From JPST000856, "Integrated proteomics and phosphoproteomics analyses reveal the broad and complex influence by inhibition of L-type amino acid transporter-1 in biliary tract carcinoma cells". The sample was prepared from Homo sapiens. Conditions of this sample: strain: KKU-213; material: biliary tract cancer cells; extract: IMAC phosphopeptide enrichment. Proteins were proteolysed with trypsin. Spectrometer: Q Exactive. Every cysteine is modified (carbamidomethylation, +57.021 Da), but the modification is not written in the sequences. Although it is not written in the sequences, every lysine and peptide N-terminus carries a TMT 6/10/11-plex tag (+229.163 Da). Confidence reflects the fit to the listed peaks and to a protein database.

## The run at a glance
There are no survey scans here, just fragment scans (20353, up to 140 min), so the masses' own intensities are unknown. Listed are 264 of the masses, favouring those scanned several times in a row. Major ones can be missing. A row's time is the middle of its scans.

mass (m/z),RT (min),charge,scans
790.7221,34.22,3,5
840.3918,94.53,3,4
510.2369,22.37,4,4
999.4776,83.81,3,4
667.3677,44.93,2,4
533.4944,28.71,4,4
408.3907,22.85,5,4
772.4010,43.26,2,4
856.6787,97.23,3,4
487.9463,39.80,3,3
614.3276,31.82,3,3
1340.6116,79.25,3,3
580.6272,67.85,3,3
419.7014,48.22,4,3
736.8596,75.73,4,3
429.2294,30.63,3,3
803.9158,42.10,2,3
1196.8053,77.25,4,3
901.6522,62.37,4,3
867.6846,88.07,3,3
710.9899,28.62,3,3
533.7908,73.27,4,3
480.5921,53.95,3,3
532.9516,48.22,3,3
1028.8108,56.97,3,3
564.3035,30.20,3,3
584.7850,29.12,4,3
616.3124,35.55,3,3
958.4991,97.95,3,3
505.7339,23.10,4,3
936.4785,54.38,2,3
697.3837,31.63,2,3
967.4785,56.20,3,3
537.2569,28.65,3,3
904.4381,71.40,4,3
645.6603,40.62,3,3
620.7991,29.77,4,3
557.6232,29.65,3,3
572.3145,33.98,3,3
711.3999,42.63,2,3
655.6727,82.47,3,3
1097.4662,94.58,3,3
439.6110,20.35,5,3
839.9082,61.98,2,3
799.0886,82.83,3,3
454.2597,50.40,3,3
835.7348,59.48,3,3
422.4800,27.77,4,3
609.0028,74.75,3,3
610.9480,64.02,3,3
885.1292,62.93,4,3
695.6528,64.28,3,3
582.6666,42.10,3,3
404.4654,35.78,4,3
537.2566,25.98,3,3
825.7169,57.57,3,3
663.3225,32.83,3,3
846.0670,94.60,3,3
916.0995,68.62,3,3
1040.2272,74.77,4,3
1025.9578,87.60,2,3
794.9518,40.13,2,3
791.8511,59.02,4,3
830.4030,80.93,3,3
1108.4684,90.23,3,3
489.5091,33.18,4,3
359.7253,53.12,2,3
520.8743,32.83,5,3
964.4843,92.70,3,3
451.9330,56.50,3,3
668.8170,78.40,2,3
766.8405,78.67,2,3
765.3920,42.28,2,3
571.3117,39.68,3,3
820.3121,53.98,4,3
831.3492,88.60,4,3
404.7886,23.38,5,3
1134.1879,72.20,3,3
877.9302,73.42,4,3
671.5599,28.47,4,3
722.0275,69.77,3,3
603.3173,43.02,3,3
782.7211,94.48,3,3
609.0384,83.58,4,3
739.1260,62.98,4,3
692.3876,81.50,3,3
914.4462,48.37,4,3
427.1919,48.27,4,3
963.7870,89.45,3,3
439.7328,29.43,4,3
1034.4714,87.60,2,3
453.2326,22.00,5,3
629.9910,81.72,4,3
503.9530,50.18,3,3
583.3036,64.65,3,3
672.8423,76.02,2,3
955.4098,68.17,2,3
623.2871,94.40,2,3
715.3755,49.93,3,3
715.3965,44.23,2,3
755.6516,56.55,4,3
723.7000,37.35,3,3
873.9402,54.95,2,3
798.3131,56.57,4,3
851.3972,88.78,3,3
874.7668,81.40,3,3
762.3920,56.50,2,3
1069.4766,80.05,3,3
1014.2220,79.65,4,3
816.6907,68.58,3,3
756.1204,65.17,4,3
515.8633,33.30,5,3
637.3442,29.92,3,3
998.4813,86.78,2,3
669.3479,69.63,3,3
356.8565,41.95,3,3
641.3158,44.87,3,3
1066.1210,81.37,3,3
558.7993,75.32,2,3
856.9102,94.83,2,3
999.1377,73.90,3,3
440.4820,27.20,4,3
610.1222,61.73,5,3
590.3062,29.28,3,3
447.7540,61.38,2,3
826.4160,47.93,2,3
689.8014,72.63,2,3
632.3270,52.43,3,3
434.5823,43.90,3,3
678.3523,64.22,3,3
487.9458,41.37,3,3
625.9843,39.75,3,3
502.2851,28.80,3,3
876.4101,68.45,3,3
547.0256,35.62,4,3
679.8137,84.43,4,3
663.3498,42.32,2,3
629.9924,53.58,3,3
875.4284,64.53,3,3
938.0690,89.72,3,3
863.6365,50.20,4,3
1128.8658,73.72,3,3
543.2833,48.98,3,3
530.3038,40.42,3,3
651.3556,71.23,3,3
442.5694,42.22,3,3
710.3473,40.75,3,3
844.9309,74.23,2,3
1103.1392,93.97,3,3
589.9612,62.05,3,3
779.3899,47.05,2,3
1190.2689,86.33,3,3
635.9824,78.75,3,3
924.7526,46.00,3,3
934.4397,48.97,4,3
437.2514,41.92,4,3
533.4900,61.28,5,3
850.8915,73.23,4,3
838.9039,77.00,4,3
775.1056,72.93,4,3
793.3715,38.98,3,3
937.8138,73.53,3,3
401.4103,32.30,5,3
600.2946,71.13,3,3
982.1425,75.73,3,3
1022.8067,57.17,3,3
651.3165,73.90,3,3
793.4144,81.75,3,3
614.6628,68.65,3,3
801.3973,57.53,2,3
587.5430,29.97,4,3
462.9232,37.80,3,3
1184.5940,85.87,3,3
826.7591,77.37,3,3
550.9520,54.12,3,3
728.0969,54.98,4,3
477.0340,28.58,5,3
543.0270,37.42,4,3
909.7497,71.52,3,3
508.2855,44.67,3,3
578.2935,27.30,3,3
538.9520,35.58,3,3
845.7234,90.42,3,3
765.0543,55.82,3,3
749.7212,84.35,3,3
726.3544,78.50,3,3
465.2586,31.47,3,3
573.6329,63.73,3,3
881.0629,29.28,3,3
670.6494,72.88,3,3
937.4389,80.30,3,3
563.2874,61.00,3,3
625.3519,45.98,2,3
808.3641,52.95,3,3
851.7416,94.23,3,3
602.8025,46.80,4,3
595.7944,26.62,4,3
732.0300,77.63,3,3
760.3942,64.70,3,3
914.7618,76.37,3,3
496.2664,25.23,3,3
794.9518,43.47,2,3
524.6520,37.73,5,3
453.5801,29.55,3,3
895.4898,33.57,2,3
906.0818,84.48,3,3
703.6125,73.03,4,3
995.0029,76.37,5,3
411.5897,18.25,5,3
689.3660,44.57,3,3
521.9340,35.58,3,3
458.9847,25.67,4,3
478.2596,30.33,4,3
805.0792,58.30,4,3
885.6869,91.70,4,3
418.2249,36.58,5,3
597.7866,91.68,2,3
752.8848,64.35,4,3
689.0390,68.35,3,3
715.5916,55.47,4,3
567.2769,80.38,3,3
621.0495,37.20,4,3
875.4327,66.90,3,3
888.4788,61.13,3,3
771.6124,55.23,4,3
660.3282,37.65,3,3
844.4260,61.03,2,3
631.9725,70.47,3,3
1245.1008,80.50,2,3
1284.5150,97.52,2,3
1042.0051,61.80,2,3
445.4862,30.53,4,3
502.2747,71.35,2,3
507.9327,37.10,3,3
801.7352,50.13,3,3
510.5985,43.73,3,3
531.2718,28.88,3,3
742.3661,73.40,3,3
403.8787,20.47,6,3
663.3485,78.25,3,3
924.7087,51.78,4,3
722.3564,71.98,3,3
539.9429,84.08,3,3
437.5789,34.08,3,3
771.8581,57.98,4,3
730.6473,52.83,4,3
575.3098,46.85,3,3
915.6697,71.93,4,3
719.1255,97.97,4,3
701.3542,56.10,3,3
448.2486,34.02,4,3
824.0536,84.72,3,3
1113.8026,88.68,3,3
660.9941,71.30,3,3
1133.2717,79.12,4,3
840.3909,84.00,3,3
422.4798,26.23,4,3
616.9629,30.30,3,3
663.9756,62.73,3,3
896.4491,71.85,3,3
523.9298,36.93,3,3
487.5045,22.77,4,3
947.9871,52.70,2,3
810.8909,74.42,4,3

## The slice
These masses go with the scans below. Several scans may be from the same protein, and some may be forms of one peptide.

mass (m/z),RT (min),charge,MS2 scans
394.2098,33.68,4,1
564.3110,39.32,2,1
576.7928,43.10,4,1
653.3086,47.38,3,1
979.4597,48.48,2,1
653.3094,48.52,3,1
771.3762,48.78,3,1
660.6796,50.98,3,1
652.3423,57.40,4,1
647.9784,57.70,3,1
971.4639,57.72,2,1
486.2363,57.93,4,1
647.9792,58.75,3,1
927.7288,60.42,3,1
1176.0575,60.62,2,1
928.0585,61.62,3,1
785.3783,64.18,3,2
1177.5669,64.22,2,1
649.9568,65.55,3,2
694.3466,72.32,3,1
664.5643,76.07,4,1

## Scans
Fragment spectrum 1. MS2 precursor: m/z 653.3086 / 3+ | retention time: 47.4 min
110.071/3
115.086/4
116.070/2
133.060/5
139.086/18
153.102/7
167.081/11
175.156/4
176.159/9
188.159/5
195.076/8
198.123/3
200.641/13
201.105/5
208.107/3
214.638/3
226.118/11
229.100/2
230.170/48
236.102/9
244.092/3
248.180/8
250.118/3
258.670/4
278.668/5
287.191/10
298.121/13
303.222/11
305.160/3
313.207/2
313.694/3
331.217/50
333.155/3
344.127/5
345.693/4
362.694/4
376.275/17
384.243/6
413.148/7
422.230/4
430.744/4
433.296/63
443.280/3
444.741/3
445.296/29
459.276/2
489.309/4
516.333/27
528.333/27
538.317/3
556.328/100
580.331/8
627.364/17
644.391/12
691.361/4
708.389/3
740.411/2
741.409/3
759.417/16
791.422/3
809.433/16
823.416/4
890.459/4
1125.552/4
Fragment assignments:
y1 +K: 376.275
y2 +G: 433.296
y3 +M[+15.9949]: 580.331
y4 +Q: 708.389
y5 +D: 823.416
b1 +T: 331.217
b3 +PQ: 556.328
b5 +PS: 740.411
y3-CH4SO: 516.333
y4-CH4SO: 644.391
y4-NH3: 691.361
y5-CH4SO: 759.417
y6-CH4SO: 890.459
b3-H2O: 538.317
b6-H3PO4: 809.433
a1: 303.222
a3: 528.333
internal PQ-CO: 198.123
internal PM-CO: 201.105
internal PQ: 226.118
internal PM: 229.100
internal DQ: 244.092
internal PMD: 344.127
cleaved tag: 230.170
Suggested sequence: TPQPSS[+79.9663]PMDQM[+15.9949]GK
How sure: 98%
Other contenders: none found

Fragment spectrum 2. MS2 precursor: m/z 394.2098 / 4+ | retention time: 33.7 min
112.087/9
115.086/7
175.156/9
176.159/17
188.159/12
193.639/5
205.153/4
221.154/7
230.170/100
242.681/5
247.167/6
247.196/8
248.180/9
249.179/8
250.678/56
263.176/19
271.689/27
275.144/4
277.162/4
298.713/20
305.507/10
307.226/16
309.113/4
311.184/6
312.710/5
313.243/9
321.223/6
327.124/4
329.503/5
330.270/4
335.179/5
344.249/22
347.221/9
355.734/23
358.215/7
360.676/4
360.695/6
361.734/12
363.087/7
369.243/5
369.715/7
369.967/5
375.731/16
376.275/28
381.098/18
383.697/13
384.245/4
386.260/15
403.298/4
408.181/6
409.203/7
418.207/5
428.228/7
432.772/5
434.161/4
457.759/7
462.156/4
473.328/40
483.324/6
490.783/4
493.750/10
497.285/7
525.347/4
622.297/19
Fragment assignments: no assignments
Suggested sequence: unassigned

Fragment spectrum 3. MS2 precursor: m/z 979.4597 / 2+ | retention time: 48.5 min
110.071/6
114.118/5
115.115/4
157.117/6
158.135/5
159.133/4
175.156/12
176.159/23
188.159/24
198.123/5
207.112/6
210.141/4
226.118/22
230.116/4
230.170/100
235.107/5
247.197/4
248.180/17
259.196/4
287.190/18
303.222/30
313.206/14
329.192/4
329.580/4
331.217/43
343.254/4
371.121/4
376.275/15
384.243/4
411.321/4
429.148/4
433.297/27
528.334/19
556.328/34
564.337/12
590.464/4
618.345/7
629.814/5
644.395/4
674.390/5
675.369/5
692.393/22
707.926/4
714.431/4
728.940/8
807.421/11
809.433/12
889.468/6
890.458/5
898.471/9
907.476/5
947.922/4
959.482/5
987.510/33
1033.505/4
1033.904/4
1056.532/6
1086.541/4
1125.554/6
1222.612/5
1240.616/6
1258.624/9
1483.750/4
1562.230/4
Same neutral mass as scan 1, at another charge. A modification may sit on another residue here, which would move the fragments between the two sites. Recurring here: scan 1's b1, b3, y1 and y2.
Fragment assignments:
y1 +K: 376.275
y2 +G: 433.297
y3 +M: 564.337
y4 +Q: 692.393
y5 +D: 807.421
b1 +T: 331.217
b3 +PQ: 556.328
y4-NH3: 675.369
y6-CH4SO: 890.458
y7-CH4SO: 987.510
y7-H2O: 1033.505
b6-H3PO4: 809.433
a1: 303.222
a3: 528.334
cleaved tag: 230.170
Suggested sequence: TPQPSS[+79.9663]PM[+15.9949]DQMGK
How sure: 70%
Other contenders: TPQPS[+79.9663]SPM[+15.9949]DQMGK, probability 25%
The peaks do not settle the modification site.

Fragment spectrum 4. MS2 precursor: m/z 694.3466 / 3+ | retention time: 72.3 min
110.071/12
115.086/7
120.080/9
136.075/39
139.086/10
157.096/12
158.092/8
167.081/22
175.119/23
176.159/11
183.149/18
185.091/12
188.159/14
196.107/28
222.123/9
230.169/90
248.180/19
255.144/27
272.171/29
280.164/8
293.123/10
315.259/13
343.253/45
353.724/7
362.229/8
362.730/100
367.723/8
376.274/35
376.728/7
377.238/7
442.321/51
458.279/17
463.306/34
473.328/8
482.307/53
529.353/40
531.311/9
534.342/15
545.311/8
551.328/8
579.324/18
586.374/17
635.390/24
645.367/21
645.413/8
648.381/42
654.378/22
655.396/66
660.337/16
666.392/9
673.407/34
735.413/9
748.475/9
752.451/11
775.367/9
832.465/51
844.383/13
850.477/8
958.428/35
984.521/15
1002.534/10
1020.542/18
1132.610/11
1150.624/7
Fragment assignments:
y1 +R: 175.119
y2 +P: 272.171
y4 +PL: 482.307
b1 +I: 343.253
b2 +V: 442.321
b3 +S: 529.353
b4 +G: 586.374
y1-NH3: 158.092
y2-NH3: 255.144
y5-H3PO4: 551.328
y6-H3PO4: 648.381
y7-H3PO4: 735.413
y8-H3PO4: 832.465
y10-H3PO4: 1020.542
b5-H3PO4: 655.396
b6-H3PO4: 752.451
a1: 315.259
cleaved tag: 230.169
Suggested sequence: IVSGS[+79.9663]PISTPSPS[+79.9663]PLPR
How sure: 65%
Other contenders: IVSGS[+79.9663]PISTPS[+79.9663]PSPLPR, probability 10%; IVSGSPIST[+79.9663]PSPS[+79.9663]PLPR, probability 5%; IVSGS[+79.9663]PIST[+79.9663]PSPSPLPR, probability 5%
The peaks do not settle the modification site.

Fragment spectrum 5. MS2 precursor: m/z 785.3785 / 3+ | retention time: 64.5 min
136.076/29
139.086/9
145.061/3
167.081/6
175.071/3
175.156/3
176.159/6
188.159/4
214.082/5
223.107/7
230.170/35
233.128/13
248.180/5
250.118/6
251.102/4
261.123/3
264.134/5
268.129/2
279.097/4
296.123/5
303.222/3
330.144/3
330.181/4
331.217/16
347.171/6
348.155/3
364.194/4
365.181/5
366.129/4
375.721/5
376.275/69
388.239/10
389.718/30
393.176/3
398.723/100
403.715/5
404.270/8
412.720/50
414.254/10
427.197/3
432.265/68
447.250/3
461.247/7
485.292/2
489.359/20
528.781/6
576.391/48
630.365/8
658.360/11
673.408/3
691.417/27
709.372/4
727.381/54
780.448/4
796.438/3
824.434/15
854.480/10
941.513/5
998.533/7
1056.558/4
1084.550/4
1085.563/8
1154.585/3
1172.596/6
Fragment assignments:
y1 +K: 376.275
y2 +I: 489.359
y3 +S: 576.391
y4 +D: 691.417
y5 +Y: 854.480
y6 +S: 941.513
y7 +G: 998.533
y8 +S: 1085.563
y9 +S: 1172.596
b1 +T: 331.217
b2 +T: 432.265
b4 +PE: 658.360
y4-H2O: 673.408
y9-H2O: 1154.585
b2-H2O: 414.254
b5-H3PO4: 727.381
b6-H3PO4: 824.434
b8-H3PO4: 1084.550
a1: 303.222
a2: 404.270
a4: 630.365
internal SG: 145.061
internal SS: 175.071
internal YS-CO: 223.107
internal PY-CO: 233.128
internal YS: 251.102
internal PY: 261.123
internal YD: 279.097
internal PYS-H2O: 330.144
internal PYS: 348.155
internal SYD: 366.129
immonium Y: 136.076
cleaved tag: 230.170
Suggested sequence: TTPES[+79.9663]PPYSSGSYDSIK
How sure: 99%
Other contenders: none found

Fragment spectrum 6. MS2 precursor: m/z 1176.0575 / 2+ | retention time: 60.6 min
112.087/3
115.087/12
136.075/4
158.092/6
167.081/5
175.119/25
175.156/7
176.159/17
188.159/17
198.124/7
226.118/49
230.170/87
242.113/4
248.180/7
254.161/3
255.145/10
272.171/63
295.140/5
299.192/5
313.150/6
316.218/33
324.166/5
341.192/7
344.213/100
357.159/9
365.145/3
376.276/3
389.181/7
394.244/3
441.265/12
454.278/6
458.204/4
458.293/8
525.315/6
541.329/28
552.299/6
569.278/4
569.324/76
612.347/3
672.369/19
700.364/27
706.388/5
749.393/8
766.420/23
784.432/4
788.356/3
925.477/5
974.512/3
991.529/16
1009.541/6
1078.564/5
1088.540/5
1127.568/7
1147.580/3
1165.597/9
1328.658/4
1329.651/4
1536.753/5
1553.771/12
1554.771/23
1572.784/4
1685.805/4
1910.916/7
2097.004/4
Fragment assignments:
y1 +R: 175.119
y2 +P: 272.171
b1 +N: 344.213
b2 +P: 441.265
b3 +Q: 569.324
b4 +M: 700.364
b6 +PQ: 925.477
b7 +Y: 1088.540
y1-NH3: 158.092
y2-H2O: 254.161
y2-NH3: 255.145
y3-H3PO4: 341.192
y4-H3PO4: 454.278
y5-H3PO4: 525.315
y6-H3PO4: 612.347
y8-H3PO4: 766.420
y10-H3PO4: 991.529
y11-H3PO4: 1078.564
y12-H3PO4: 1165.597
y13-H3PO4: 1328.658
y15-H3PO4: 1553.771
b3-NH3: 552.299
a1: 316.218
a3: 541.329
a4: 672.369
internal PQ-CO: 198.124
internal PQ: 226.118
internal PGS: 242.113
internal SPQ-H2O: 295.140
internal SPQ: 313.150
internal PQM: 357.159
internal PQY: 389.181
immonium R-NH3: 112.087
immonium Y: 136.075
cleaved tag: 230.170
y13-H3PO4 isotope: 1329.651
Suggested sequence: NPQMPQYSSPQPGSALS[+79.9663]PR
How sure: 99%
Other contenders: none found

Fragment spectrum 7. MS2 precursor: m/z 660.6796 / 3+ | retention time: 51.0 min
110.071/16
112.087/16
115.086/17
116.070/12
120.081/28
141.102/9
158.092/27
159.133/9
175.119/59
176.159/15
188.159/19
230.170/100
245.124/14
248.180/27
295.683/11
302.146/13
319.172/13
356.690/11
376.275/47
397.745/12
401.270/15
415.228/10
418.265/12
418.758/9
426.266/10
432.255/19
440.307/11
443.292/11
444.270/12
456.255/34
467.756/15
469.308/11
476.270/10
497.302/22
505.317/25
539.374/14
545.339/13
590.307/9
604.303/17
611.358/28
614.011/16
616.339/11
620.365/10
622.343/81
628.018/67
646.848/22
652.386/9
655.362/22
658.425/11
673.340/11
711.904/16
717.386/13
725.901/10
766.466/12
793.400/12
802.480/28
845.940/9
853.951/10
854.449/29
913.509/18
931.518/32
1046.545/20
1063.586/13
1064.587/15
Fragment assignments:
y1 +R: 175.119
y3 +GS: 319.172
y4 +L: 432.255
y5 +L: 545.339
y6 +L: 658.425
y8 +GS: 802.480
y9 +E: 931.518
y10 +D: 1046.545
b2 +GR: 443.292
y1-NH3: 158.092
y2-NH3: 245.124
y3-NH3: 302.146
y4-NH3: 415.228
y9-H2O: 913.509
b2-NH3: 426.266
b3-NH3: 497.302
b6-H3PO4++: 418.758
b7-H3PO4++: 476.270
b12-H3PO4++: 725.901
precursor-H3PO4+++: 628.018
immonium R-NH3: 112.087
cleaved tag: 230.170
Suggested sequence: GRAPS[+79.9663]RDEGSLLLGSR
How sure: 99%
Other contenders: none found

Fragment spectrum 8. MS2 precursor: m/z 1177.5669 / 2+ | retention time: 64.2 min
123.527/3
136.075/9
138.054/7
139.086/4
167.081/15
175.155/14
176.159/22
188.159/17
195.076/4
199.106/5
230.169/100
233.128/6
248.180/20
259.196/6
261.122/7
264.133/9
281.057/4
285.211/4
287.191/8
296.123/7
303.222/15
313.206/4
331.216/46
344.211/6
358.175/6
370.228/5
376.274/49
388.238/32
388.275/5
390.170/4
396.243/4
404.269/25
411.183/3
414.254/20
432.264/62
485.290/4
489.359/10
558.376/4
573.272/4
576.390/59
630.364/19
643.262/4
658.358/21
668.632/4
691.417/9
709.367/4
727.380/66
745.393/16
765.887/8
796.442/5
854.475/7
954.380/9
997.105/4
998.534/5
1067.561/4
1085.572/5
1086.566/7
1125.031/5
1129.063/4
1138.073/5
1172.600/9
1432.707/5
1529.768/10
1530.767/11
Same neutral mass as scan 5, in a different charge state and at about the same time. Shared peaks include scan 5's y1, y2, y3, y4, y5, y7, y8 and y9.
Fragment assignments:
y1 +K: 376.274
y2 +I: 489.359
y3 +S: 576.390
y4 +D: 691.417
y5 +Y: 854.475
y7 +GS: 998.534
y8 +S: 1085.572
y9 +S: 1172.600
y11 +PY: 1432.707
y12 +P: 1529.768
b1 +T: 331.216
b2 +T: 432.264
b4 +PE: 658.358
y3-H2O: 558.376
y8-H2O: 1067.561
b2-H2O: 414.254
b5-H3PO4: 727.380
a1: 303.222
a2: 404.269
a4: 630.364
internal TP: 199.106
internal PY-CO: 233.128
internal PY: 261.122
internal PPY: 358.175
immonium Y: 136.075
cleaved tag: 230.169
y12 isotope: 1530.767
Suggested sequence: TTPES[+79.9663]PPYSSGSYDSIK
How sure: 98%
Other contenders: none found

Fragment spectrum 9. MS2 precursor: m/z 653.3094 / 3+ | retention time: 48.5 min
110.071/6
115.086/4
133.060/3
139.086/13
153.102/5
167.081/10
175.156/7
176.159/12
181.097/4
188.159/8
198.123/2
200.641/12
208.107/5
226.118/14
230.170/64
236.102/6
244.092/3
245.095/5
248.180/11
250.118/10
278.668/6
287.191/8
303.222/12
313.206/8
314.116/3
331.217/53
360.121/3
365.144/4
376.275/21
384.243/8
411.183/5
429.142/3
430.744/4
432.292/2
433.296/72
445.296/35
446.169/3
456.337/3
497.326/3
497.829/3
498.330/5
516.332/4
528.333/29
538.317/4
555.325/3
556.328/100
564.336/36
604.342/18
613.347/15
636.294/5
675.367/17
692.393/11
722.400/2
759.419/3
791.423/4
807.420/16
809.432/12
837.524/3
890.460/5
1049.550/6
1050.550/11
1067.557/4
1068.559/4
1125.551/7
Same precursor as scan 1. A modification may sit on another residue here, which would move the fragments between the two sites. The peaks in common include that scan's b1, b3, y1 and y2.
Fragment assignments:
y1 +K: 376.275
y2 +G: 433.296
y3 +M: 564.336
y4 +Q: 692.393
y5 +D: 807.420
b1 +T: 331.217
b3 +PQ: 556.328
y4-NH3: 675.367
y6-CH4SO: 890.460
b3-H2O: 538.317
b5-H2O: 722.400
b6-H3PO4: 809.432
a1: 303.222
a3: 528.333
internal PQ-CO: 198.123
internal PQ: 226.118
internal DQ: 244.092
internal PM[+15.9949]: 245.095
internal PM[+15.9949]D: 360.121
cleaved tag: 230.170
Suggested sequence: TPQPSS[+79.9663]PM[+15.9949]DQMGK
How sure: 70%
Other contenders: TPQPS[+79.9663]SPM[+15.9949]DQMGK, probability 25%
The peaks do not settle the modification site.

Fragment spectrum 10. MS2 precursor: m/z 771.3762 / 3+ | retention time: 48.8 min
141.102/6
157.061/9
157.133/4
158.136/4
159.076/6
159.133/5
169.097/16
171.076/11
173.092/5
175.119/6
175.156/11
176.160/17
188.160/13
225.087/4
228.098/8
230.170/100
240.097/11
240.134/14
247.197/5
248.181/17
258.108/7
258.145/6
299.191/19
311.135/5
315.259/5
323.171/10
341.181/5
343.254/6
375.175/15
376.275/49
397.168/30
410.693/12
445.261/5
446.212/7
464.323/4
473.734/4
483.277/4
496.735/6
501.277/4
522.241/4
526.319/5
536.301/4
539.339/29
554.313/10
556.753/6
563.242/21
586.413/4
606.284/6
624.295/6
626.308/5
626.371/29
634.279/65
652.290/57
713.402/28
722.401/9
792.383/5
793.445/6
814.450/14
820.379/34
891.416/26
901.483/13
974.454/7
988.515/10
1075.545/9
Fragment assignments:
y1 +K: 376.275
y2 +Y: 539.339
y3 +S: 626.371
y4 +S: 713.402
y5 +T: 814.450
y6 +S: 901.483
y7 +S: 988.515
y8 +S: 1075.545
b1 +S[+79.9663]: 397.168
b4 +PSA: 652.290
b6 +PA: 820.379
b7 +A: 891.416
b3-H3PO4: 483.277
b3-H2O: 563.242
b4-H3PO4: 554.313
b4-H2O: 634.279
b6-H3PO4: 722.401
b7-H3PO4: 793.445
b8-H2O: 974.454
a4: 624.295
a6: 792.383
internal AP-CO: 141.102
internal SA: 159.076
internal AP: 169.097
internal AT: 173.092
internal APA: 240.134
internal PAAT: 341.181
cleaved tag: 230.170
Suggested sequence: S[+79.9663]PSAPAATSSASSSTSSYK
How sure: 99%
Other contenders: none found

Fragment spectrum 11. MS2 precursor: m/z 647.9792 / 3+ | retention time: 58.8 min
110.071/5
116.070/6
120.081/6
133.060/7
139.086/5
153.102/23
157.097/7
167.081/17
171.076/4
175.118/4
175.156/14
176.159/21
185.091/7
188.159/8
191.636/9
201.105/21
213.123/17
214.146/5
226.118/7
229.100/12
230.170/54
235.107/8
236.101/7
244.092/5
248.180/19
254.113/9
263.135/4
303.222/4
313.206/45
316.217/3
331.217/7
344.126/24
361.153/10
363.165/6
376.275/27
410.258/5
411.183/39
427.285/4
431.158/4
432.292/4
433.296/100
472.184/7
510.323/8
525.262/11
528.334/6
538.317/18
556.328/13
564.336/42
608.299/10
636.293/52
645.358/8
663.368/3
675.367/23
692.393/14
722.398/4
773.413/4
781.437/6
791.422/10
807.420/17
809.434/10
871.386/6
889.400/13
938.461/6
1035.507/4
Against scan 1, the neutral mass is about 15.99 Da lighter. The peaks in common include that scan's y1 and y2. Moved by the same mass: scan 1's y3 to 564.336, y4 to 692.393, y5 to 807.420.
Fragment assignments:
y1 +K: 376.275
y2 +G: 433.296
y3 +M: 564.336
y4 +Q: 692.393
y5 +D: 807.420
y6 +M: 938.461
y7 +P: 1035.507
b1 +T[+79.9663]: 411.183
b3 +PQ: 636.293
y4-NH3: 675.367
b2-H3PO4: 410.258
b3-H3PO4: 538.317
b5-H3PO4: 722.398
b6-H3PO4: 809.434
b6-H2O: 889.400
a3: 608.299
internal PS-CO: 157.097
internal PS-H2O: 167.081
internal PS: 185.091
internal PM-CO: 201.105
internal PQ: 226.118
internal PM: 229.100
internal DQ: 244.092
internal PMD: 344.126
internal SPMD: 431.158
internal PMDQ: 472.184
cleaved tag: 230.170
Suggested sequence: T[+79.9663]PQPSSPMDQMGK
How sure: 98%
Other contenders: none found

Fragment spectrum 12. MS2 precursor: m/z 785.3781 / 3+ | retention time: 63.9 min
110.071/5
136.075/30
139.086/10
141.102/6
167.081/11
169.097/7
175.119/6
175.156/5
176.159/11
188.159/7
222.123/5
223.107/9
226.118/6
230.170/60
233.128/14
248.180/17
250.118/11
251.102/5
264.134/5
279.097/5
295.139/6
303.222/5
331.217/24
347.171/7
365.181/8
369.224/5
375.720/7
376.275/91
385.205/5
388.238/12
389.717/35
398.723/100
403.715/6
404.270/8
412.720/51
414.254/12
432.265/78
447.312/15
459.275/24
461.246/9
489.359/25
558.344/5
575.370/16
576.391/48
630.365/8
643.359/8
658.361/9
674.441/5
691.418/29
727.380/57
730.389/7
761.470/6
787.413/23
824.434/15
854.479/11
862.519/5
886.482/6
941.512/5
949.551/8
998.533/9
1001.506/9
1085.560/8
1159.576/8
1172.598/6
The same precursor as scan 5. Shared peaks include scan 5's y2, y3, y4, y5, y6, y7, y8 and y9.
Fragment assignments:
y1 +K: 376.275
y2 +I: 489.359
y3 +S: 576.391
y4 +D: 691.418
y5 +Y: 854.479
y6 +S: 941.512
y7 +G: 998.533
y8 +S: 1085.560
y9 +S: 1172.598
b1 +T: 331.217
b2 +T: 432.265
b4 +PE: 658.361
b2-H2O: 414.254
b5-H3PO4: 727.380
b6-H3PO4: 824.434
a1: 303.222
a2: 404.270
a4: 630.365
internal YS-CO: 223.107
internal YS: 251.102
internal YD: 279.097
immonium Y: 136.075
cleaved tag: 230.170
Suggested sequence: TTPES[+79.9663]PPYSSGSYDSIK
How sure: 99%
Other contenders: none found

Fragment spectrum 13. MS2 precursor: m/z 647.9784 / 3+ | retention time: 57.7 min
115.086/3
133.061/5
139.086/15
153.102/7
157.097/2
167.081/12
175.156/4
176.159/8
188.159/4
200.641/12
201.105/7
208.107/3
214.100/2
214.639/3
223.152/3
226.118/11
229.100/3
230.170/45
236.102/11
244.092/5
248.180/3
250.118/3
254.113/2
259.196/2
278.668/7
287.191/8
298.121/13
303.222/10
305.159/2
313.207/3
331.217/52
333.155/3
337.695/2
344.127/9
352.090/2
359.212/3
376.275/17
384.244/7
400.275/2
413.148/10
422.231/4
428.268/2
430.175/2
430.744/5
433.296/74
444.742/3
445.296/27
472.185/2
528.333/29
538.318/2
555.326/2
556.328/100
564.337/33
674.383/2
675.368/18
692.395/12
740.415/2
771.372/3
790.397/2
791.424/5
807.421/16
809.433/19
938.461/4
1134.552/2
Same precursor as scan 11. A modification may sit on another residue here, which would move the fragments between the two sites. The peaks in common include that scan's y1, y2, y3, y4, y5 and y6.
Fragment assignments:
y1 +K: 376.275
y2 +G: 433.296
y3 +M: 564.337
y4 +Q: 692.395
y5 +D: 807.421
y6 +M: 938.461
b1 +T: 331.217
b2 +P: 428.268
b3 +Q: 556.328
b5 +PS: 740.415
y4-H2O: 674.383
y4-NH3: 675.368
y5-NH3: 790.397
b3-H2O: 538.318
b6-H3PO4: 809.433
a1: 303.222
a2: 400.275
a3: 528.333
internal PM-CO: 201.105
internal PQ: 226.118
internal PM: 229.100
internal DQ: 244.092
internal PMD: 344.127
internal PSS[+79.9663]: 352.090
internal PMDQ: 472.185
cleaved tag: 230.170
Suggested sequence: TPQPSS[+79.9663]PMDQMGK
How sure: 98%
Other contenders: none found

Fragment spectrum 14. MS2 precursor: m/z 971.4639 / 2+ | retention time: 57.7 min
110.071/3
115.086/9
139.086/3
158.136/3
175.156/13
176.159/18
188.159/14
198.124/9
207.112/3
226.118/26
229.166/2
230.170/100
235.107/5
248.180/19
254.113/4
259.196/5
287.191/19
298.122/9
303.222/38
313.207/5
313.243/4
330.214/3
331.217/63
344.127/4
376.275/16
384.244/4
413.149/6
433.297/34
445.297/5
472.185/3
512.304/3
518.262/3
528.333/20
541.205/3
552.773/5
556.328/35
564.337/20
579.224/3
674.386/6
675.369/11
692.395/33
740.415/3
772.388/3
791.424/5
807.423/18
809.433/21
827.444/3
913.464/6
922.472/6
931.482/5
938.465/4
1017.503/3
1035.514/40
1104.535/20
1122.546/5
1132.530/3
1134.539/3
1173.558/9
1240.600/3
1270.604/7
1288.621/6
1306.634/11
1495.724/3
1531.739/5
Same neutral mass as scan 13, at another charge and at about the same time. Shared peaks include scan 13's b3, b5, y1, y2, y3, y4, y5 and y6.
Fragment assignments:
y1 +K: 376.275
y2 +G: 433.297
y3 +M: 564.337
y4 +Q: 692.395
y5 +D: 807.423
y6 +M: 938.465
y7 +P: 1035.514
y7++: 518.262
b1 +T: 331.217
b3 +PQ: 556.328
b5 +PS: 740.415
y4-H2O: 674.386
y4-NH3: 675.369
y7-H2O: 1017.503
y8-H3PO4: 1104.535
y8-H3PO4++: 552.773
y10-H3PO4: 1288.621
b6-H3PO4: 809.433
a1: 303.222
a3: 528.333
precursor-H3PO4++: 922.472
internal PQ-CO: 198.124
internal PQ: 226.118
internal PMD: 344.127
internal PMDQ: 472.185
cleaved tag: 230.170
Suggested sequence: TPQPSS[+79.9663]PMDQMGK
How sure: 98%
Other contenders: none found

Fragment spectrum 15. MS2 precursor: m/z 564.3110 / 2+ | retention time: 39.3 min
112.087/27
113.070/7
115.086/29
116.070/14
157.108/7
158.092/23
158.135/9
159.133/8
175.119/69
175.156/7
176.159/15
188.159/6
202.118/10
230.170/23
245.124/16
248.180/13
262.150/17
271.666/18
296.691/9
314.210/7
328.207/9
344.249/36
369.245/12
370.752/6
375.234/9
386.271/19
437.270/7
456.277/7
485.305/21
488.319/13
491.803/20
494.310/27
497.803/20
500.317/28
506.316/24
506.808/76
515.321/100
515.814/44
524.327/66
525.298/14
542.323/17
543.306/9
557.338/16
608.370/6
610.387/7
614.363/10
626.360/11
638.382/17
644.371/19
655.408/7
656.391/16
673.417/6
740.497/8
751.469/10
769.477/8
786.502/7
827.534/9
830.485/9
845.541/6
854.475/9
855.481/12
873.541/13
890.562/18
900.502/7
Fragment assignments:
y1 +R: 175.119
y2 +S: 262.150
y3 +L: 375.234
y4 +L: 488.319
b1 +R: 386.271
y1-H2O: 157.108
y1-NH3: 158.092
y2-NH3: 245.124
y5-H3PO4: 557.338
y6-H3PO4: 644.371
b2-NH3: 456.277
b3-H3PO4: 542.323
b4-H3PO4: 655.408
b4-H3PO4++: 328.207
precursor-H3PO4++: 515.321
immonium R-NH3: 112.087
cleaved tag: 230.170
Suggested sequence: RSS[+79.9663]LLSR
How sure: 95%
Other contenders: none found

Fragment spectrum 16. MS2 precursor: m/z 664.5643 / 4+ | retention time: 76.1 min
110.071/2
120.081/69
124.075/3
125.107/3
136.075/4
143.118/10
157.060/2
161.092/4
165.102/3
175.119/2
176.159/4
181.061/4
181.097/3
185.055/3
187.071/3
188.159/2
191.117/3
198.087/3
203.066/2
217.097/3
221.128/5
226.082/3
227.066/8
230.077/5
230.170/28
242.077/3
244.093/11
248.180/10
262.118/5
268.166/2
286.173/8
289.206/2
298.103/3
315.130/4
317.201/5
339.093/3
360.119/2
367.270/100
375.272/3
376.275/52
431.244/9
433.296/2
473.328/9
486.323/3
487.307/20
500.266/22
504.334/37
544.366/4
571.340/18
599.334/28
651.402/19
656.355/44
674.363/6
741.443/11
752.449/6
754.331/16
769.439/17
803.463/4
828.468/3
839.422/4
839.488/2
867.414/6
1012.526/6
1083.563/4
Fragment assignments:
y1 +K: 376.275
y2 +Q: 504.334
y3 +F: 651.402
y4 +T: 752.449
y5 +S: 839.488
b1 +S: 317.201
b2 +N: 431.244
b5 +S[+79.9663]VG: 754.331
b6 +I: 867.414
y2-H2O: 486.323
y2-NH3: 487.307
b3-H3PO4: 500.266
b4-H3PO4: 599.334
b5-H3PO4: 656.355
b6-H3PO4: 769.439
b8-H3PO4: 1012.526
b9-H3PO4: 1083.563
a1: 289.206
a6: 839.422
internal SD-H2O: 185.055
internal DA: 187.071
internal SD: 203.066
internal ND: 230.077
internal QD: 244.093
internal FN: 262.118
internal QDA: 315.130
immonium F: 120.081
cleaved tag: 230.170
Suggested sequence: SNS[+79.9663]VGIQDAFNDGSDSTFQK
How sure: 99%
Other contenders: none found

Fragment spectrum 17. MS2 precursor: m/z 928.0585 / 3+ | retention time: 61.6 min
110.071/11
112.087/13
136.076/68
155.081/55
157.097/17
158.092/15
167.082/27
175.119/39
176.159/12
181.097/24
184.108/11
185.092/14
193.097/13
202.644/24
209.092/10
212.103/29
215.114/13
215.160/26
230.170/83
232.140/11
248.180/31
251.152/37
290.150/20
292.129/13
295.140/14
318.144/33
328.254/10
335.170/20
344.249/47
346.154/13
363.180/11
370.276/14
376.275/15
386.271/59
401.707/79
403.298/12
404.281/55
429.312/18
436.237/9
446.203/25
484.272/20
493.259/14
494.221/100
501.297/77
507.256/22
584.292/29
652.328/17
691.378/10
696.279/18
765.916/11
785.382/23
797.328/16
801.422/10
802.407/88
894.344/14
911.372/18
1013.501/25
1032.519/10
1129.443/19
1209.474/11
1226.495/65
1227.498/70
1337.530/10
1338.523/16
Fragment assignments:
y1 +R: 175.119
y2 +G: 232.140
y3 +M: 363.180
y4 +M: 494.221
y6 +SD: 696.279
y7 +T: 797.328
y8 +N: 911.372
y10 +SM: 1129.443
y11 +P: 1226.495
b1 +R: 386.271
b2 +N[+0.9840]: 501.297
b2++: 251.152
y1-NH3: 158.092
y2-NH3: 215.114
y3-NH3: 346.154
y8-NH3: 894.344
y11-NH3: 1209.474
y12-NH3: 1337.530
b2-NH3: 484.272
b5-H3PO4: 802.407
b5-H3PO4++: 401.707
b7-H3PO4: 1013.501
b7-H3PO4++: 507.256
b9-H3PO4++: 584.292
internal PG: 155.081
internal PS-CO: 157.097
internal PS-H2O: 167.082
internal PN-CO: 184.108
internal PS: 185.092
internal PN: 212.103
internal YQ: 292.129
internal PGY: 318.144
internal PGYQ: 446.203
immonium R-NH3: 112.087
immonium Y: 136.076
cleaved tag: 230.170
y11 isotope: 1227.498
Suggested sequence: RN[+0.9840]S[+79.9663]MTPNPGYQPSMNTSDMMGR
How sure: 90%
Other contenders: none found

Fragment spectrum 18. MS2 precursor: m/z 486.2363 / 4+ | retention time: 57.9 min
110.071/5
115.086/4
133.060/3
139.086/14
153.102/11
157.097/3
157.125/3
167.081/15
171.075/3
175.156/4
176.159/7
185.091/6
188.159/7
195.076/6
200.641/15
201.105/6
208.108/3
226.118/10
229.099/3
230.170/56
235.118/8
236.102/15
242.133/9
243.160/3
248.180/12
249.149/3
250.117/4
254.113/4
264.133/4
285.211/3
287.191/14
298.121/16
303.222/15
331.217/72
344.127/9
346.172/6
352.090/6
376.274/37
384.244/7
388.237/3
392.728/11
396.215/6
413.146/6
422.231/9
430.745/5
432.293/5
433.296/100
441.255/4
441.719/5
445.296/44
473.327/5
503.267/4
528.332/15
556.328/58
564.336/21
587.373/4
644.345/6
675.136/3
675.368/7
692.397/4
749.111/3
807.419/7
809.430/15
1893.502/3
The same neutral mass as scan 11, at another charge. A modification may sit on another residue here, which would move the fragments between the two sites. The peaks in common include scan 11's y1, y2, y3, y4 and y5.
Fragment assignments:
y1 +K: 376.274
y2 +G: 433.296
y3 +M: 564.336
y4 +Q: 692.397
y5 +D: 807.419
b1 +T: 331.217
b3 +PQ: 556.328
y4-NH3: 675.368
b6-H3PO4: 809.430
a1: 303.222
a3: 528.332
internal PS-CO: 157.097
internal PS-H2O: 167.081
internal PS: 185.091
internal PM-CO: 201.105
internal PQ: 226.118
internal PM: 229.099
internal PMD: 344.127
internal PSS[+79.9663]: 352.090
cleaved tag: 230.170
Suggested sequence: TPQPSS[+79.9663]PMDQMGK
How sure: 75%
Other contenders: TPQPS[+79.9663]SPMDQMGK, probability 25%
The peaks do not settle the modification site.

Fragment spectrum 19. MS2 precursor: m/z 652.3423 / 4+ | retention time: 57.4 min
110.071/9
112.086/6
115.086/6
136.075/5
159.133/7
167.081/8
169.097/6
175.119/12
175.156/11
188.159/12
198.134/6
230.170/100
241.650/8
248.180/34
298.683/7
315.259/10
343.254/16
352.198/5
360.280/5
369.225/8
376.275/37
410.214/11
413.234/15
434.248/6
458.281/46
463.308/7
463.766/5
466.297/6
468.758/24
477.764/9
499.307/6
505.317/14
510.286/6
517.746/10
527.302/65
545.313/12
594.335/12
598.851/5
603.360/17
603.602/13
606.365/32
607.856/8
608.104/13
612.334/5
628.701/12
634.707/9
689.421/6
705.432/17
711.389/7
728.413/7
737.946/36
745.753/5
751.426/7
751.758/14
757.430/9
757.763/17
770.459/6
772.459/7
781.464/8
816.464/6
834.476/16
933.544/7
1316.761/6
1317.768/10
Fragment assignments:
y1 +K: 376.275
y2 +E: 505.317
y3 +T: 606.365
y4 +V: 705.432
y5 +E: 834.476
y6 +V: 933.544
y8++ +SK: 689.421
y9++ +P: 737.946
b1 +L: 343.254
b2 +D: 458.281
b3 +S: 545.313
y5-H2O: 816.464
y10-H3PO4++: 772.459
b3-H2O: 527.302
b5-H3PO4: 711.389
b6-H3PO4++: 434.248
b7-H3PO4++: 517.746
a1: 315.259
internal PSKVE: 770.459
immonium R-NH3: 112.086
cleaved tag: 230.170
Suggested sequence: LDSPS[+79.9663]RS[+79.9663]PSKVEVTEK
How sure: 75%
Other contenders: LDS[+79.9663]PSRS[+79.9663]PSKVEVTEK, probability 20%
The peaks do not settle the modification site.

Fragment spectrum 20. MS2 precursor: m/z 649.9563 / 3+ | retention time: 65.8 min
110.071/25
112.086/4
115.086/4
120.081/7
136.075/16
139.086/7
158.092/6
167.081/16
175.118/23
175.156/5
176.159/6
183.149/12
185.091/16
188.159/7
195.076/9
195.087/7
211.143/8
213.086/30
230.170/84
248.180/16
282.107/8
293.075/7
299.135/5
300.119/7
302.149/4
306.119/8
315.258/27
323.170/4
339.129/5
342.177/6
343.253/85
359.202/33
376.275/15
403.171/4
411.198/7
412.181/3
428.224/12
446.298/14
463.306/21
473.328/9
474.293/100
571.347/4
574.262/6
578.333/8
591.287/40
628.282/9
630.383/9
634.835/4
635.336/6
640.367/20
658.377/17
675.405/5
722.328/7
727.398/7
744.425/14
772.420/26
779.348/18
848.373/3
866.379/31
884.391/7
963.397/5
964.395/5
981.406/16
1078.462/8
Fragment assignments:
y1 +R: 175.118
y3 +PS: 359.202
b1 +L: 343.253
b2 +M: 474.293
b3 +P: 571.347
b4 +S: 658.377
b5 +N: 772.420
y1-NH3: 158.092
y3-NH3: 342.177
y4-H3PO4: 428.224
y5-H3PO4: 591.287
y6-H3PO4: 722.328
y7-H3PO4: 779.348
y8-H3PO4: 866.379
y9-H3PO4: 981.406
y10-H3PO4: 1078.462
b4-H2O: 640.367
a1: 315.258
a2: 446.298
a4: 630.383
a5: 744.425
internal PS-H2O: 167.081
internal PS: 185.091
internal PD: 213.086
internal PDS-H2O: 282.107
internal PSN: 299.135
internal PDS: 300.119
immonium R-NH3: 112.086
immonium Y: 136.075
cleaved tag: 230.170
Suggested sequence: LMPSNPDSGMYS[+79.9663]PSR
How sure: 99%
Other contenders: none found

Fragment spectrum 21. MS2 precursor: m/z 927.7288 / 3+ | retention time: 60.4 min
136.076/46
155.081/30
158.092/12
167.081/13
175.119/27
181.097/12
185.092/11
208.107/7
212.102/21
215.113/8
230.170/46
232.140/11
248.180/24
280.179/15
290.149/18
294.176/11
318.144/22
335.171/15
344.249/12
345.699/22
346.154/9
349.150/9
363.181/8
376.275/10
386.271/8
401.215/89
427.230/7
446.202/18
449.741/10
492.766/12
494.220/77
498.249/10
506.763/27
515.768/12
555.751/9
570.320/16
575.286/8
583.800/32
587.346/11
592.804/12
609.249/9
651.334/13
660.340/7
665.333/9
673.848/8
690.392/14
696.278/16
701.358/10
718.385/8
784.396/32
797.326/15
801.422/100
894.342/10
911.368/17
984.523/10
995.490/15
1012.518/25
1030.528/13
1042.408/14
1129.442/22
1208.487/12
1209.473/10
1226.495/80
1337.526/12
Relative to scan 17, this peptide measures about 0.99 Da lighter. Shared peaks include that scan's y2, y3, y4, y6, y7, y8, y10 and y11.
Fragment assignments:
y1 +R: 175.119
y2 +G: 232.140
y3 +M: 363.181
y4 +M: 494.220
y5 +D: 609.249
y6 +S: 696.278
y7 +T: 797.326
y8 +N: 911.368
y9 +M: 1042.408
y10 +S: 1129.442
y11 +P: 1226.495
b1 +R: 386.271
b3 +NS: 587.346
b3++: 294.176
b4 +M: 718.385
b7++ +T[+79.9663]PN: 555.751
y1-NH3: 158.092
y2-NH3: 215.113
y3-NH3: 346.154
y8-NH3: 894.342
y11-H2O: 1208.487
y11-NH3: 1209.473
y12-NH3: 1337.526
b3-NH3: 570.320
b4-NH3: 701.358
b5-H3PO4: 801.422
b5-H3PO4++: 401.215
b6-H3PO4++: 449.741
b7-H3PO4: 1012.518
b7-H3PO4++: 506.763
b9-H3PO4++: 583.800
b10-H3PO4++: 665.333
a4: 690.392
internal PG: 155.081
internal PS-H2O: 167.081
internal PS: 185.092
internal PN: 212.102
internal PGY: 318.144
internal GYQ: 349.150
internal PGYQ: 446.202
immonium Y: 136.076
cleaved tag: 230.170
Suggested sequence: RNSMT[+79.9663]PNPGYQPSMNTSDMMGR
How sure: 99%
Other contenders: none found

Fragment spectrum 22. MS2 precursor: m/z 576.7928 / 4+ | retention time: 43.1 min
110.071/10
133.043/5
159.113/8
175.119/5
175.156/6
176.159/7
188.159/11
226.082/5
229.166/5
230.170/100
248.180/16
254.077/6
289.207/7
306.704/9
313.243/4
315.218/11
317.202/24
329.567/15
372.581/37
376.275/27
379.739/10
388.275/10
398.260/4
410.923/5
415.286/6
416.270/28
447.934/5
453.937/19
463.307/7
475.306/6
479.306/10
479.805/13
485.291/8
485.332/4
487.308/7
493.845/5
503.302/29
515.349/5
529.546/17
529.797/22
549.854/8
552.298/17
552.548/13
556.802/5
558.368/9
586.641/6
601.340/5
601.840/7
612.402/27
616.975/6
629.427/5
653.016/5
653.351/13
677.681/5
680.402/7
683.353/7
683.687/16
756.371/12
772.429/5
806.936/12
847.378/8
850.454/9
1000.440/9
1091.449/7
Fragment assignments:
y1 +K: 376.275
y3 +PR: 629.427
y3++: 315.218
y4++ +K: 493.845
y4+++: 329.567
y5++ +E: 558.368
y5+++: 372.581
y6+++ +D: 410.923
y7++ +E: 680.402
y7+++: 453.937
b1 +S: 317.202
b2 +V: 416.270
b3 +S: 503.302
y2-NH3: 515.349
y3-NH3: 612.402
y3-NH3++: 306.704
y4-NH3++: 485.332
y5-NH3++: 549.854
y9-H3PO4++: 772.429
b2-H2O: 398.260
b3-H2O: 485.291
b6-H3PO4: 847.378
b8-H3PO4: 1091.449
a1: 289.207
a2: 388.275
a3: 475.306
precursor-H3PO4++++: 552.298
internal EK: 487.308
immonium C(cam): 133.043
cleaved tag: 230.170
precursor-H3PO4++++ isotope: 552.548
Suggested sequence: SVSCS[+79.9663]DEDEKPRK
How sure: 98%
Other contenders: none found

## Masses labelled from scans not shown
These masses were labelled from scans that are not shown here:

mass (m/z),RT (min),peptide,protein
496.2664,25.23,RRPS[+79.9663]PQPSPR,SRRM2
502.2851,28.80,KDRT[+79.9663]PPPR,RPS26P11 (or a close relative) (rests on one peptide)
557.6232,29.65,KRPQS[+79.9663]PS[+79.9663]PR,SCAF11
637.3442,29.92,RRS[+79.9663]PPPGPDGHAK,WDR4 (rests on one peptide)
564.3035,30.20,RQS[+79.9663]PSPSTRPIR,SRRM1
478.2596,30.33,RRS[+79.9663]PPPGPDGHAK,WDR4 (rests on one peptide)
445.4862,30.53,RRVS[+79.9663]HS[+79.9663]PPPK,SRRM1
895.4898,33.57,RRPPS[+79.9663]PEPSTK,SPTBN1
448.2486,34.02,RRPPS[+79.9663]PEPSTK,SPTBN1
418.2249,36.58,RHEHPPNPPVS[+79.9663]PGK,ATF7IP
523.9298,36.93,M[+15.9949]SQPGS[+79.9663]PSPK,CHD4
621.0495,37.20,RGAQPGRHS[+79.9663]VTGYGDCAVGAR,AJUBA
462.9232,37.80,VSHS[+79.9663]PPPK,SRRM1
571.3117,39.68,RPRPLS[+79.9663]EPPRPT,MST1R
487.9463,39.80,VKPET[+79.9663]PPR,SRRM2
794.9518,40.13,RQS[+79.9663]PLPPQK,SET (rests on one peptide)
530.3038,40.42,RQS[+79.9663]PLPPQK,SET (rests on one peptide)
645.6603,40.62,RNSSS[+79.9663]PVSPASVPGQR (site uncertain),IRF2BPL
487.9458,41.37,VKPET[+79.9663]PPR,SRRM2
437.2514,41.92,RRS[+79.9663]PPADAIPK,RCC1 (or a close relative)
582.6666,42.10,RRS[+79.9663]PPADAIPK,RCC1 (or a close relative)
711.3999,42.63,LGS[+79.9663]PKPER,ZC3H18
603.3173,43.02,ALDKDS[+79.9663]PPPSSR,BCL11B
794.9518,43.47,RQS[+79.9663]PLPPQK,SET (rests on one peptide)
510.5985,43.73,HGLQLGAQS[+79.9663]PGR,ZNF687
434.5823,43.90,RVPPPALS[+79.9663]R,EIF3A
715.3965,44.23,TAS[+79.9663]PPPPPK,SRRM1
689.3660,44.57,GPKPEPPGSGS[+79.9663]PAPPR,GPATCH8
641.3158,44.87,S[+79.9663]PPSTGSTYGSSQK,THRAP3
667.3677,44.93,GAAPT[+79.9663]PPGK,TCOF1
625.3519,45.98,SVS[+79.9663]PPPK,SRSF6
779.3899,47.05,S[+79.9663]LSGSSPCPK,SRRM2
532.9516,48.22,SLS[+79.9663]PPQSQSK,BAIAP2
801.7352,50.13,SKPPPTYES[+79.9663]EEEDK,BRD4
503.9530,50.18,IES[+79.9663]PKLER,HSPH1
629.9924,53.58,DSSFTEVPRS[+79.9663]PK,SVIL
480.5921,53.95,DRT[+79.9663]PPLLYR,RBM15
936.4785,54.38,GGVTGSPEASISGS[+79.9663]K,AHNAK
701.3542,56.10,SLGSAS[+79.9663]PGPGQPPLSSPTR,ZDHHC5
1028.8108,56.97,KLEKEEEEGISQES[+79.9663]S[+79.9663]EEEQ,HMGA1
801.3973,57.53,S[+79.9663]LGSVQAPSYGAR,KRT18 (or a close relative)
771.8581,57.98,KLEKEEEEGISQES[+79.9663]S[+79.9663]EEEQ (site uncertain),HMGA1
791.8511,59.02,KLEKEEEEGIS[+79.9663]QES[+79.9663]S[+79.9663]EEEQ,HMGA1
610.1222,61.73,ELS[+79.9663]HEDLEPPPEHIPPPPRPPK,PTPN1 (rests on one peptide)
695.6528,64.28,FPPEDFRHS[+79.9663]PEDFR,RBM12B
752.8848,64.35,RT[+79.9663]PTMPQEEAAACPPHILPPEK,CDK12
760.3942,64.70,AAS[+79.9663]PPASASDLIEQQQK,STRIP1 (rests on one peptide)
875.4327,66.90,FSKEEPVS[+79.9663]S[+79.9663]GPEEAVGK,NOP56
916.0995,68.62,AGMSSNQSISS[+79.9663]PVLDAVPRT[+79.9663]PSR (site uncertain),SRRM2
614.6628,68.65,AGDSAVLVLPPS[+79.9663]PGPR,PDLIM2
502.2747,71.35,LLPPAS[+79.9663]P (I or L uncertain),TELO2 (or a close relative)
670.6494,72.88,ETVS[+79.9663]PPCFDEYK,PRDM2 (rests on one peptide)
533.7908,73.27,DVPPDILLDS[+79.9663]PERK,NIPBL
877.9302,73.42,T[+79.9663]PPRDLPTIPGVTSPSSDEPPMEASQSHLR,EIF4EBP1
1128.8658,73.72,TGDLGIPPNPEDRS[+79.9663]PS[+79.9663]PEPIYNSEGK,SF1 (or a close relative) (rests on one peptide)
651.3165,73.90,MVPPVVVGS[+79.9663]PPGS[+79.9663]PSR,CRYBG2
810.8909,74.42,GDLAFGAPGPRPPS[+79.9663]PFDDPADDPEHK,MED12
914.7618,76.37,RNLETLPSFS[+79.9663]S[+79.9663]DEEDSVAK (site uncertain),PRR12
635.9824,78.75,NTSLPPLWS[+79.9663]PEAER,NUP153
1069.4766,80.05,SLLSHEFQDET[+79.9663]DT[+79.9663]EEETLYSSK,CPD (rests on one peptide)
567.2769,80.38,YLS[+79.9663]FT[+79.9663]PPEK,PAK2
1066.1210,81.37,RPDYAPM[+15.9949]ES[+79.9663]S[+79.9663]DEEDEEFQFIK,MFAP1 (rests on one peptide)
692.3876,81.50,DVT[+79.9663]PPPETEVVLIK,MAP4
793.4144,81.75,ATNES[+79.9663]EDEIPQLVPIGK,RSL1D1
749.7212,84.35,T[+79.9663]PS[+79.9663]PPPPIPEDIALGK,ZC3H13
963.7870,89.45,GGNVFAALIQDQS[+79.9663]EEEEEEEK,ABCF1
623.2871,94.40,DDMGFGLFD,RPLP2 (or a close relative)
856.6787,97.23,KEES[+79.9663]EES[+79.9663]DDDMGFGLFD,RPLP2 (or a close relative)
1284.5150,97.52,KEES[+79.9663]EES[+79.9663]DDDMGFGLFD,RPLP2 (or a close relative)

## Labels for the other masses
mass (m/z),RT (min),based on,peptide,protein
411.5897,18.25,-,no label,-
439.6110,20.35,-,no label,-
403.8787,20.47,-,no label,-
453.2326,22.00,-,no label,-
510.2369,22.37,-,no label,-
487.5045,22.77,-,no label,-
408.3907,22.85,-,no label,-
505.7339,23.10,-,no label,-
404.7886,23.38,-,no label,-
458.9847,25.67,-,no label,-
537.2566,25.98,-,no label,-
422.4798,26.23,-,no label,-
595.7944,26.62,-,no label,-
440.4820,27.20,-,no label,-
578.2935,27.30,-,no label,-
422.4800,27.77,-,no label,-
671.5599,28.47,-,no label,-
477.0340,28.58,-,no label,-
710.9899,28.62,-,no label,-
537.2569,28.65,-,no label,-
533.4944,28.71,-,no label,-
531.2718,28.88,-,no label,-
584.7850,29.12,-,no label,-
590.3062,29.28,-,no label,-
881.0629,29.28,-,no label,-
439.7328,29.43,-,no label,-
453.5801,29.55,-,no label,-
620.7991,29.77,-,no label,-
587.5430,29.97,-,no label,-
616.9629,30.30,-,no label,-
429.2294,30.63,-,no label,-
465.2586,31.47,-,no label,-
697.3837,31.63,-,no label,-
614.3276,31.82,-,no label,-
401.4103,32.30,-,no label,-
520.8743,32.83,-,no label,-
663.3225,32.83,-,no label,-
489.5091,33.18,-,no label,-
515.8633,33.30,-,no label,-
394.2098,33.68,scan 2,no label,-
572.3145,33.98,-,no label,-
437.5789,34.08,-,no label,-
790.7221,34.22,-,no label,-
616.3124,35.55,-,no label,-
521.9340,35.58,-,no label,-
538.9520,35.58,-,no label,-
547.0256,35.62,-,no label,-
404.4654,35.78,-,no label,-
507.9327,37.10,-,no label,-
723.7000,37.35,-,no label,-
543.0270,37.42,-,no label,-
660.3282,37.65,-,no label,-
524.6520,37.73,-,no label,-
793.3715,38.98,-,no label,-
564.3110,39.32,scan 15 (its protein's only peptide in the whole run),RSS[+79.9663]LLSR,BCL2L11 (rests on one peptide)
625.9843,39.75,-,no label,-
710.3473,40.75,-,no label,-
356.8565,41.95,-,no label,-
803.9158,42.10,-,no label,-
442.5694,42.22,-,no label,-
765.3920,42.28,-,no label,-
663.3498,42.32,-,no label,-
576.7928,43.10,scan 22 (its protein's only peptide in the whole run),SVSCS[+79.9663]DEDEKPRK,EMSY (rests on one peptide)
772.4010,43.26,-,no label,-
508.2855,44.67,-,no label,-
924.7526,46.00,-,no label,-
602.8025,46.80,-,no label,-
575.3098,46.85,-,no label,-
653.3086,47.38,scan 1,TPQPSS[+79.9663]PMDQM[+15.9949]GK,ARID1A
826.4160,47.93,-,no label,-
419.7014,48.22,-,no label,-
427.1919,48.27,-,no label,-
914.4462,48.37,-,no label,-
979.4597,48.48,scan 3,TPQPSS[+79.9663]PM[+15.9949]DQMGK (site uncertain),ARID1A
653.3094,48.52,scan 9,TPQPSS[+79.9663]PM[+15.9949]DQMGK (site uncertain),ARID1A
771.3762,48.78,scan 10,S[+79.9663]PSAPAATSSASSSTSSYK,LRRC41
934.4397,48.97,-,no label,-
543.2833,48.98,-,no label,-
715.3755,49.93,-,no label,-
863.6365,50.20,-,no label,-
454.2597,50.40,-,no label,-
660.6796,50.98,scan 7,GRAPS[+79.9663]RDEGSLLLGSR,LRRC41
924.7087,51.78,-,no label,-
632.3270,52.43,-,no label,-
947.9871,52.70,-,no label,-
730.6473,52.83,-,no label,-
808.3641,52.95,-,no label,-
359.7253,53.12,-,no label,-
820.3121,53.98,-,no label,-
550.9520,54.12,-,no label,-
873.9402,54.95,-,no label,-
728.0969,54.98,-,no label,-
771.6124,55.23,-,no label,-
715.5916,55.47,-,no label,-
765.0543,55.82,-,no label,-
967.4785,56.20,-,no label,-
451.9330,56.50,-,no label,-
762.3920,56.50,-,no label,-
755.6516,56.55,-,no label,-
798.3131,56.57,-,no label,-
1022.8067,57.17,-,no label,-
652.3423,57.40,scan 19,LDSPS[+79.9663]RS[+79.9663]PSKVEVTEK (site uncertain),C2CD2L
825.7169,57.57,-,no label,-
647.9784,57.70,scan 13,TPQPSS[+79.9663]PMDQMGK,ARID1A
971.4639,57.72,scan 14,TPQPSS[+79.9663]PMDQMGK,ARID1A
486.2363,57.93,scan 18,TPQPSS[+79.9663]PMDQMGK (site uncertain),ARID1A
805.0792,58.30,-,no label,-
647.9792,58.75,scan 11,T[+79.9663]PQPSSPMDQMGK,ARID1A
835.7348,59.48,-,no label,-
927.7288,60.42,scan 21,RNSMT[+79.9663]PNPGYQPSMNTSDMMGR,ARID1A
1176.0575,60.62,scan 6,NPQMPQYSSPQPGSALS[+79.9663]PR,ARID1A
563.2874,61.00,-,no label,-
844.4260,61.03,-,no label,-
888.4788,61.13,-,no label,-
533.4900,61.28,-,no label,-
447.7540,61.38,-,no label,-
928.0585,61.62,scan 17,RN[+0.9840]S[+79.9663]MTPNPGYQPSMNTSDMMGR,ARID1A
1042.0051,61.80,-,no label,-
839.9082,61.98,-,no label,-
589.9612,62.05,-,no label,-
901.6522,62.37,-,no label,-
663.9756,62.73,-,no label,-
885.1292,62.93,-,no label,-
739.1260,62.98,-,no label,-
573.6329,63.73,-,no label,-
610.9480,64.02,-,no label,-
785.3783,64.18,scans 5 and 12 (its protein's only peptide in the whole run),TTPES[+79.9663]PPYSSGSYDSIK,NOL4L (rests on one peptide)
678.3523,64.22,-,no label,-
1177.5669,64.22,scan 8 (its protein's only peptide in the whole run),TTPES[+79.9663]PPYSSGSYDSIK,NOL4L (rests on one peptide)
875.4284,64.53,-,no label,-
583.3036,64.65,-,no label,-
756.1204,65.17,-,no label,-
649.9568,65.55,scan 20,LMPSNPDSGMYS[+79.9663]PSR,ARID1A
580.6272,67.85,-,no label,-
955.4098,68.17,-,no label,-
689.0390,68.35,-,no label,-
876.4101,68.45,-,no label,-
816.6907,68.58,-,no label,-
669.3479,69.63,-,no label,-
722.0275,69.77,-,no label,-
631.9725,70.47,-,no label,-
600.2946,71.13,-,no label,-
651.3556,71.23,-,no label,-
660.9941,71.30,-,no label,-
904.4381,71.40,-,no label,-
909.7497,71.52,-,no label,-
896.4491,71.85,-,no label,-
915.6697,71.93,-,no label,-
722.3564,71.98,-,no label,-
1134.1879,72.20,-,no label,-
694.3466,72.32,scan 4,IVSGS[+79.9663]PISTPSPS[+79.9663]PLPR (site uncertain),YEATS2
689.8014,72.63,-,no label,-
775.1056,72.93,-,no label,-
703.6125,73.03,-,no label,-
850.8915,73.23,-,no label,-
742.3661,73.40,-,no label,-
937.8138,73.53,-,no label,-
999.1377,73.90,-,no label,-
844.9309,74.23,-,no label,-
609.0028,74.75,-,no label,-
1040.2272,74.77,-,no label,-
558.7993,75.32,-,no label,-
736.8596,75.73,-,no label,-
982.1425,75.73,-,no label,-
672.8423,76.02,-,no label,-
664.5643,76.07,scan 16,SNS[+79.9663]VGIQDAFNDGSDSTFQK,ARID1A
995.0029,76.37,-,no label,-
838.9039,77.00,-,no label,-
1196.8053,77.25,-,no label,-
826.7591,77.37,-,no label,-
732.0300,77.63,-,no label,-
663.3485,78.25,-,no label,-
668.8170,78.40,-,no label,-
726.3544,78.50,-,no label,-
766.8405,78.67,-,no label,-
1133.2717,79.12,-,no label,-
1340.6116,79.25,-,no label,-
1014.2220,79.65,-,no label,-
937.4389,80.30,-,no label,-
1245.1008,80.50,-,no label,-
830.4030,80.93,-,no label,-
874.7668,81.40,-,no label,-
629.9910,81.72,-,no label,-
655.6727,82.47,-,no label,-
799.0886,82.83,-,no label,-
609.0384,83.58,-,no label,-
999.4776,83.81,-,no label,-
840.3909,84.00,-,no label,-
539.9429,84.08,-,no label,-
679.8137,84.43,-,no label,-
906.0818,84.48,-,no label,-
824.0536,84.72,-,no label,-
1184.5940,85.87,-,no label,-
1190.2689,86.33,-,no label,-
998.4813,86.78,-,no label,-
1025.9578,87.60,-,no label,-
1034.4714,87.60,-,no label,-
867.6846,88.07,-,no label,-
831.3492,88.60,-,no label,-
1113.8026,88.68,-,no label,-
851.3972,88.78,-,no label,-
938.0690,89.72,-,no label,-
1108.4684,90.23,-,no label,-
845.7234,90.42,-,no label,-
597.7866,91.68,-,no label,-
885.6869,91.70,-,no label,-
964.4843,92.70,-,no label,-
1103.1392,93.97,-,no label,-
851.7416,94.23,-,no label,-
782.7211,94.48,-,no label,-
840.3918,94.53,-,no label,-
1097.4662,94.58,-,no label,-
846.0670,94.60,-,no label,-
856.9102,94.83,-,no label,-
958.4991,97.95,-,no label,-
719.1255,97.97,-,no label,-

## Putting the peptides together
- Scans 1, 3, 6, 9, 11, 13, 14, 16, 17, 18, 20 and 21: 5 peptides of AT-rich interactive domain-containing protein 1A (ARID1A, O14497). These scans cover residues 377-389, 756-774, 1182-1223 and 1309-1323 of its 2285 residues.
- Scans 7 and 10: 2 peptides of Leucine-rich repeat-containing protein 41 (LRRC41, Q15345). These scans cover residues 272-287 and 357-375 of its 812 residues.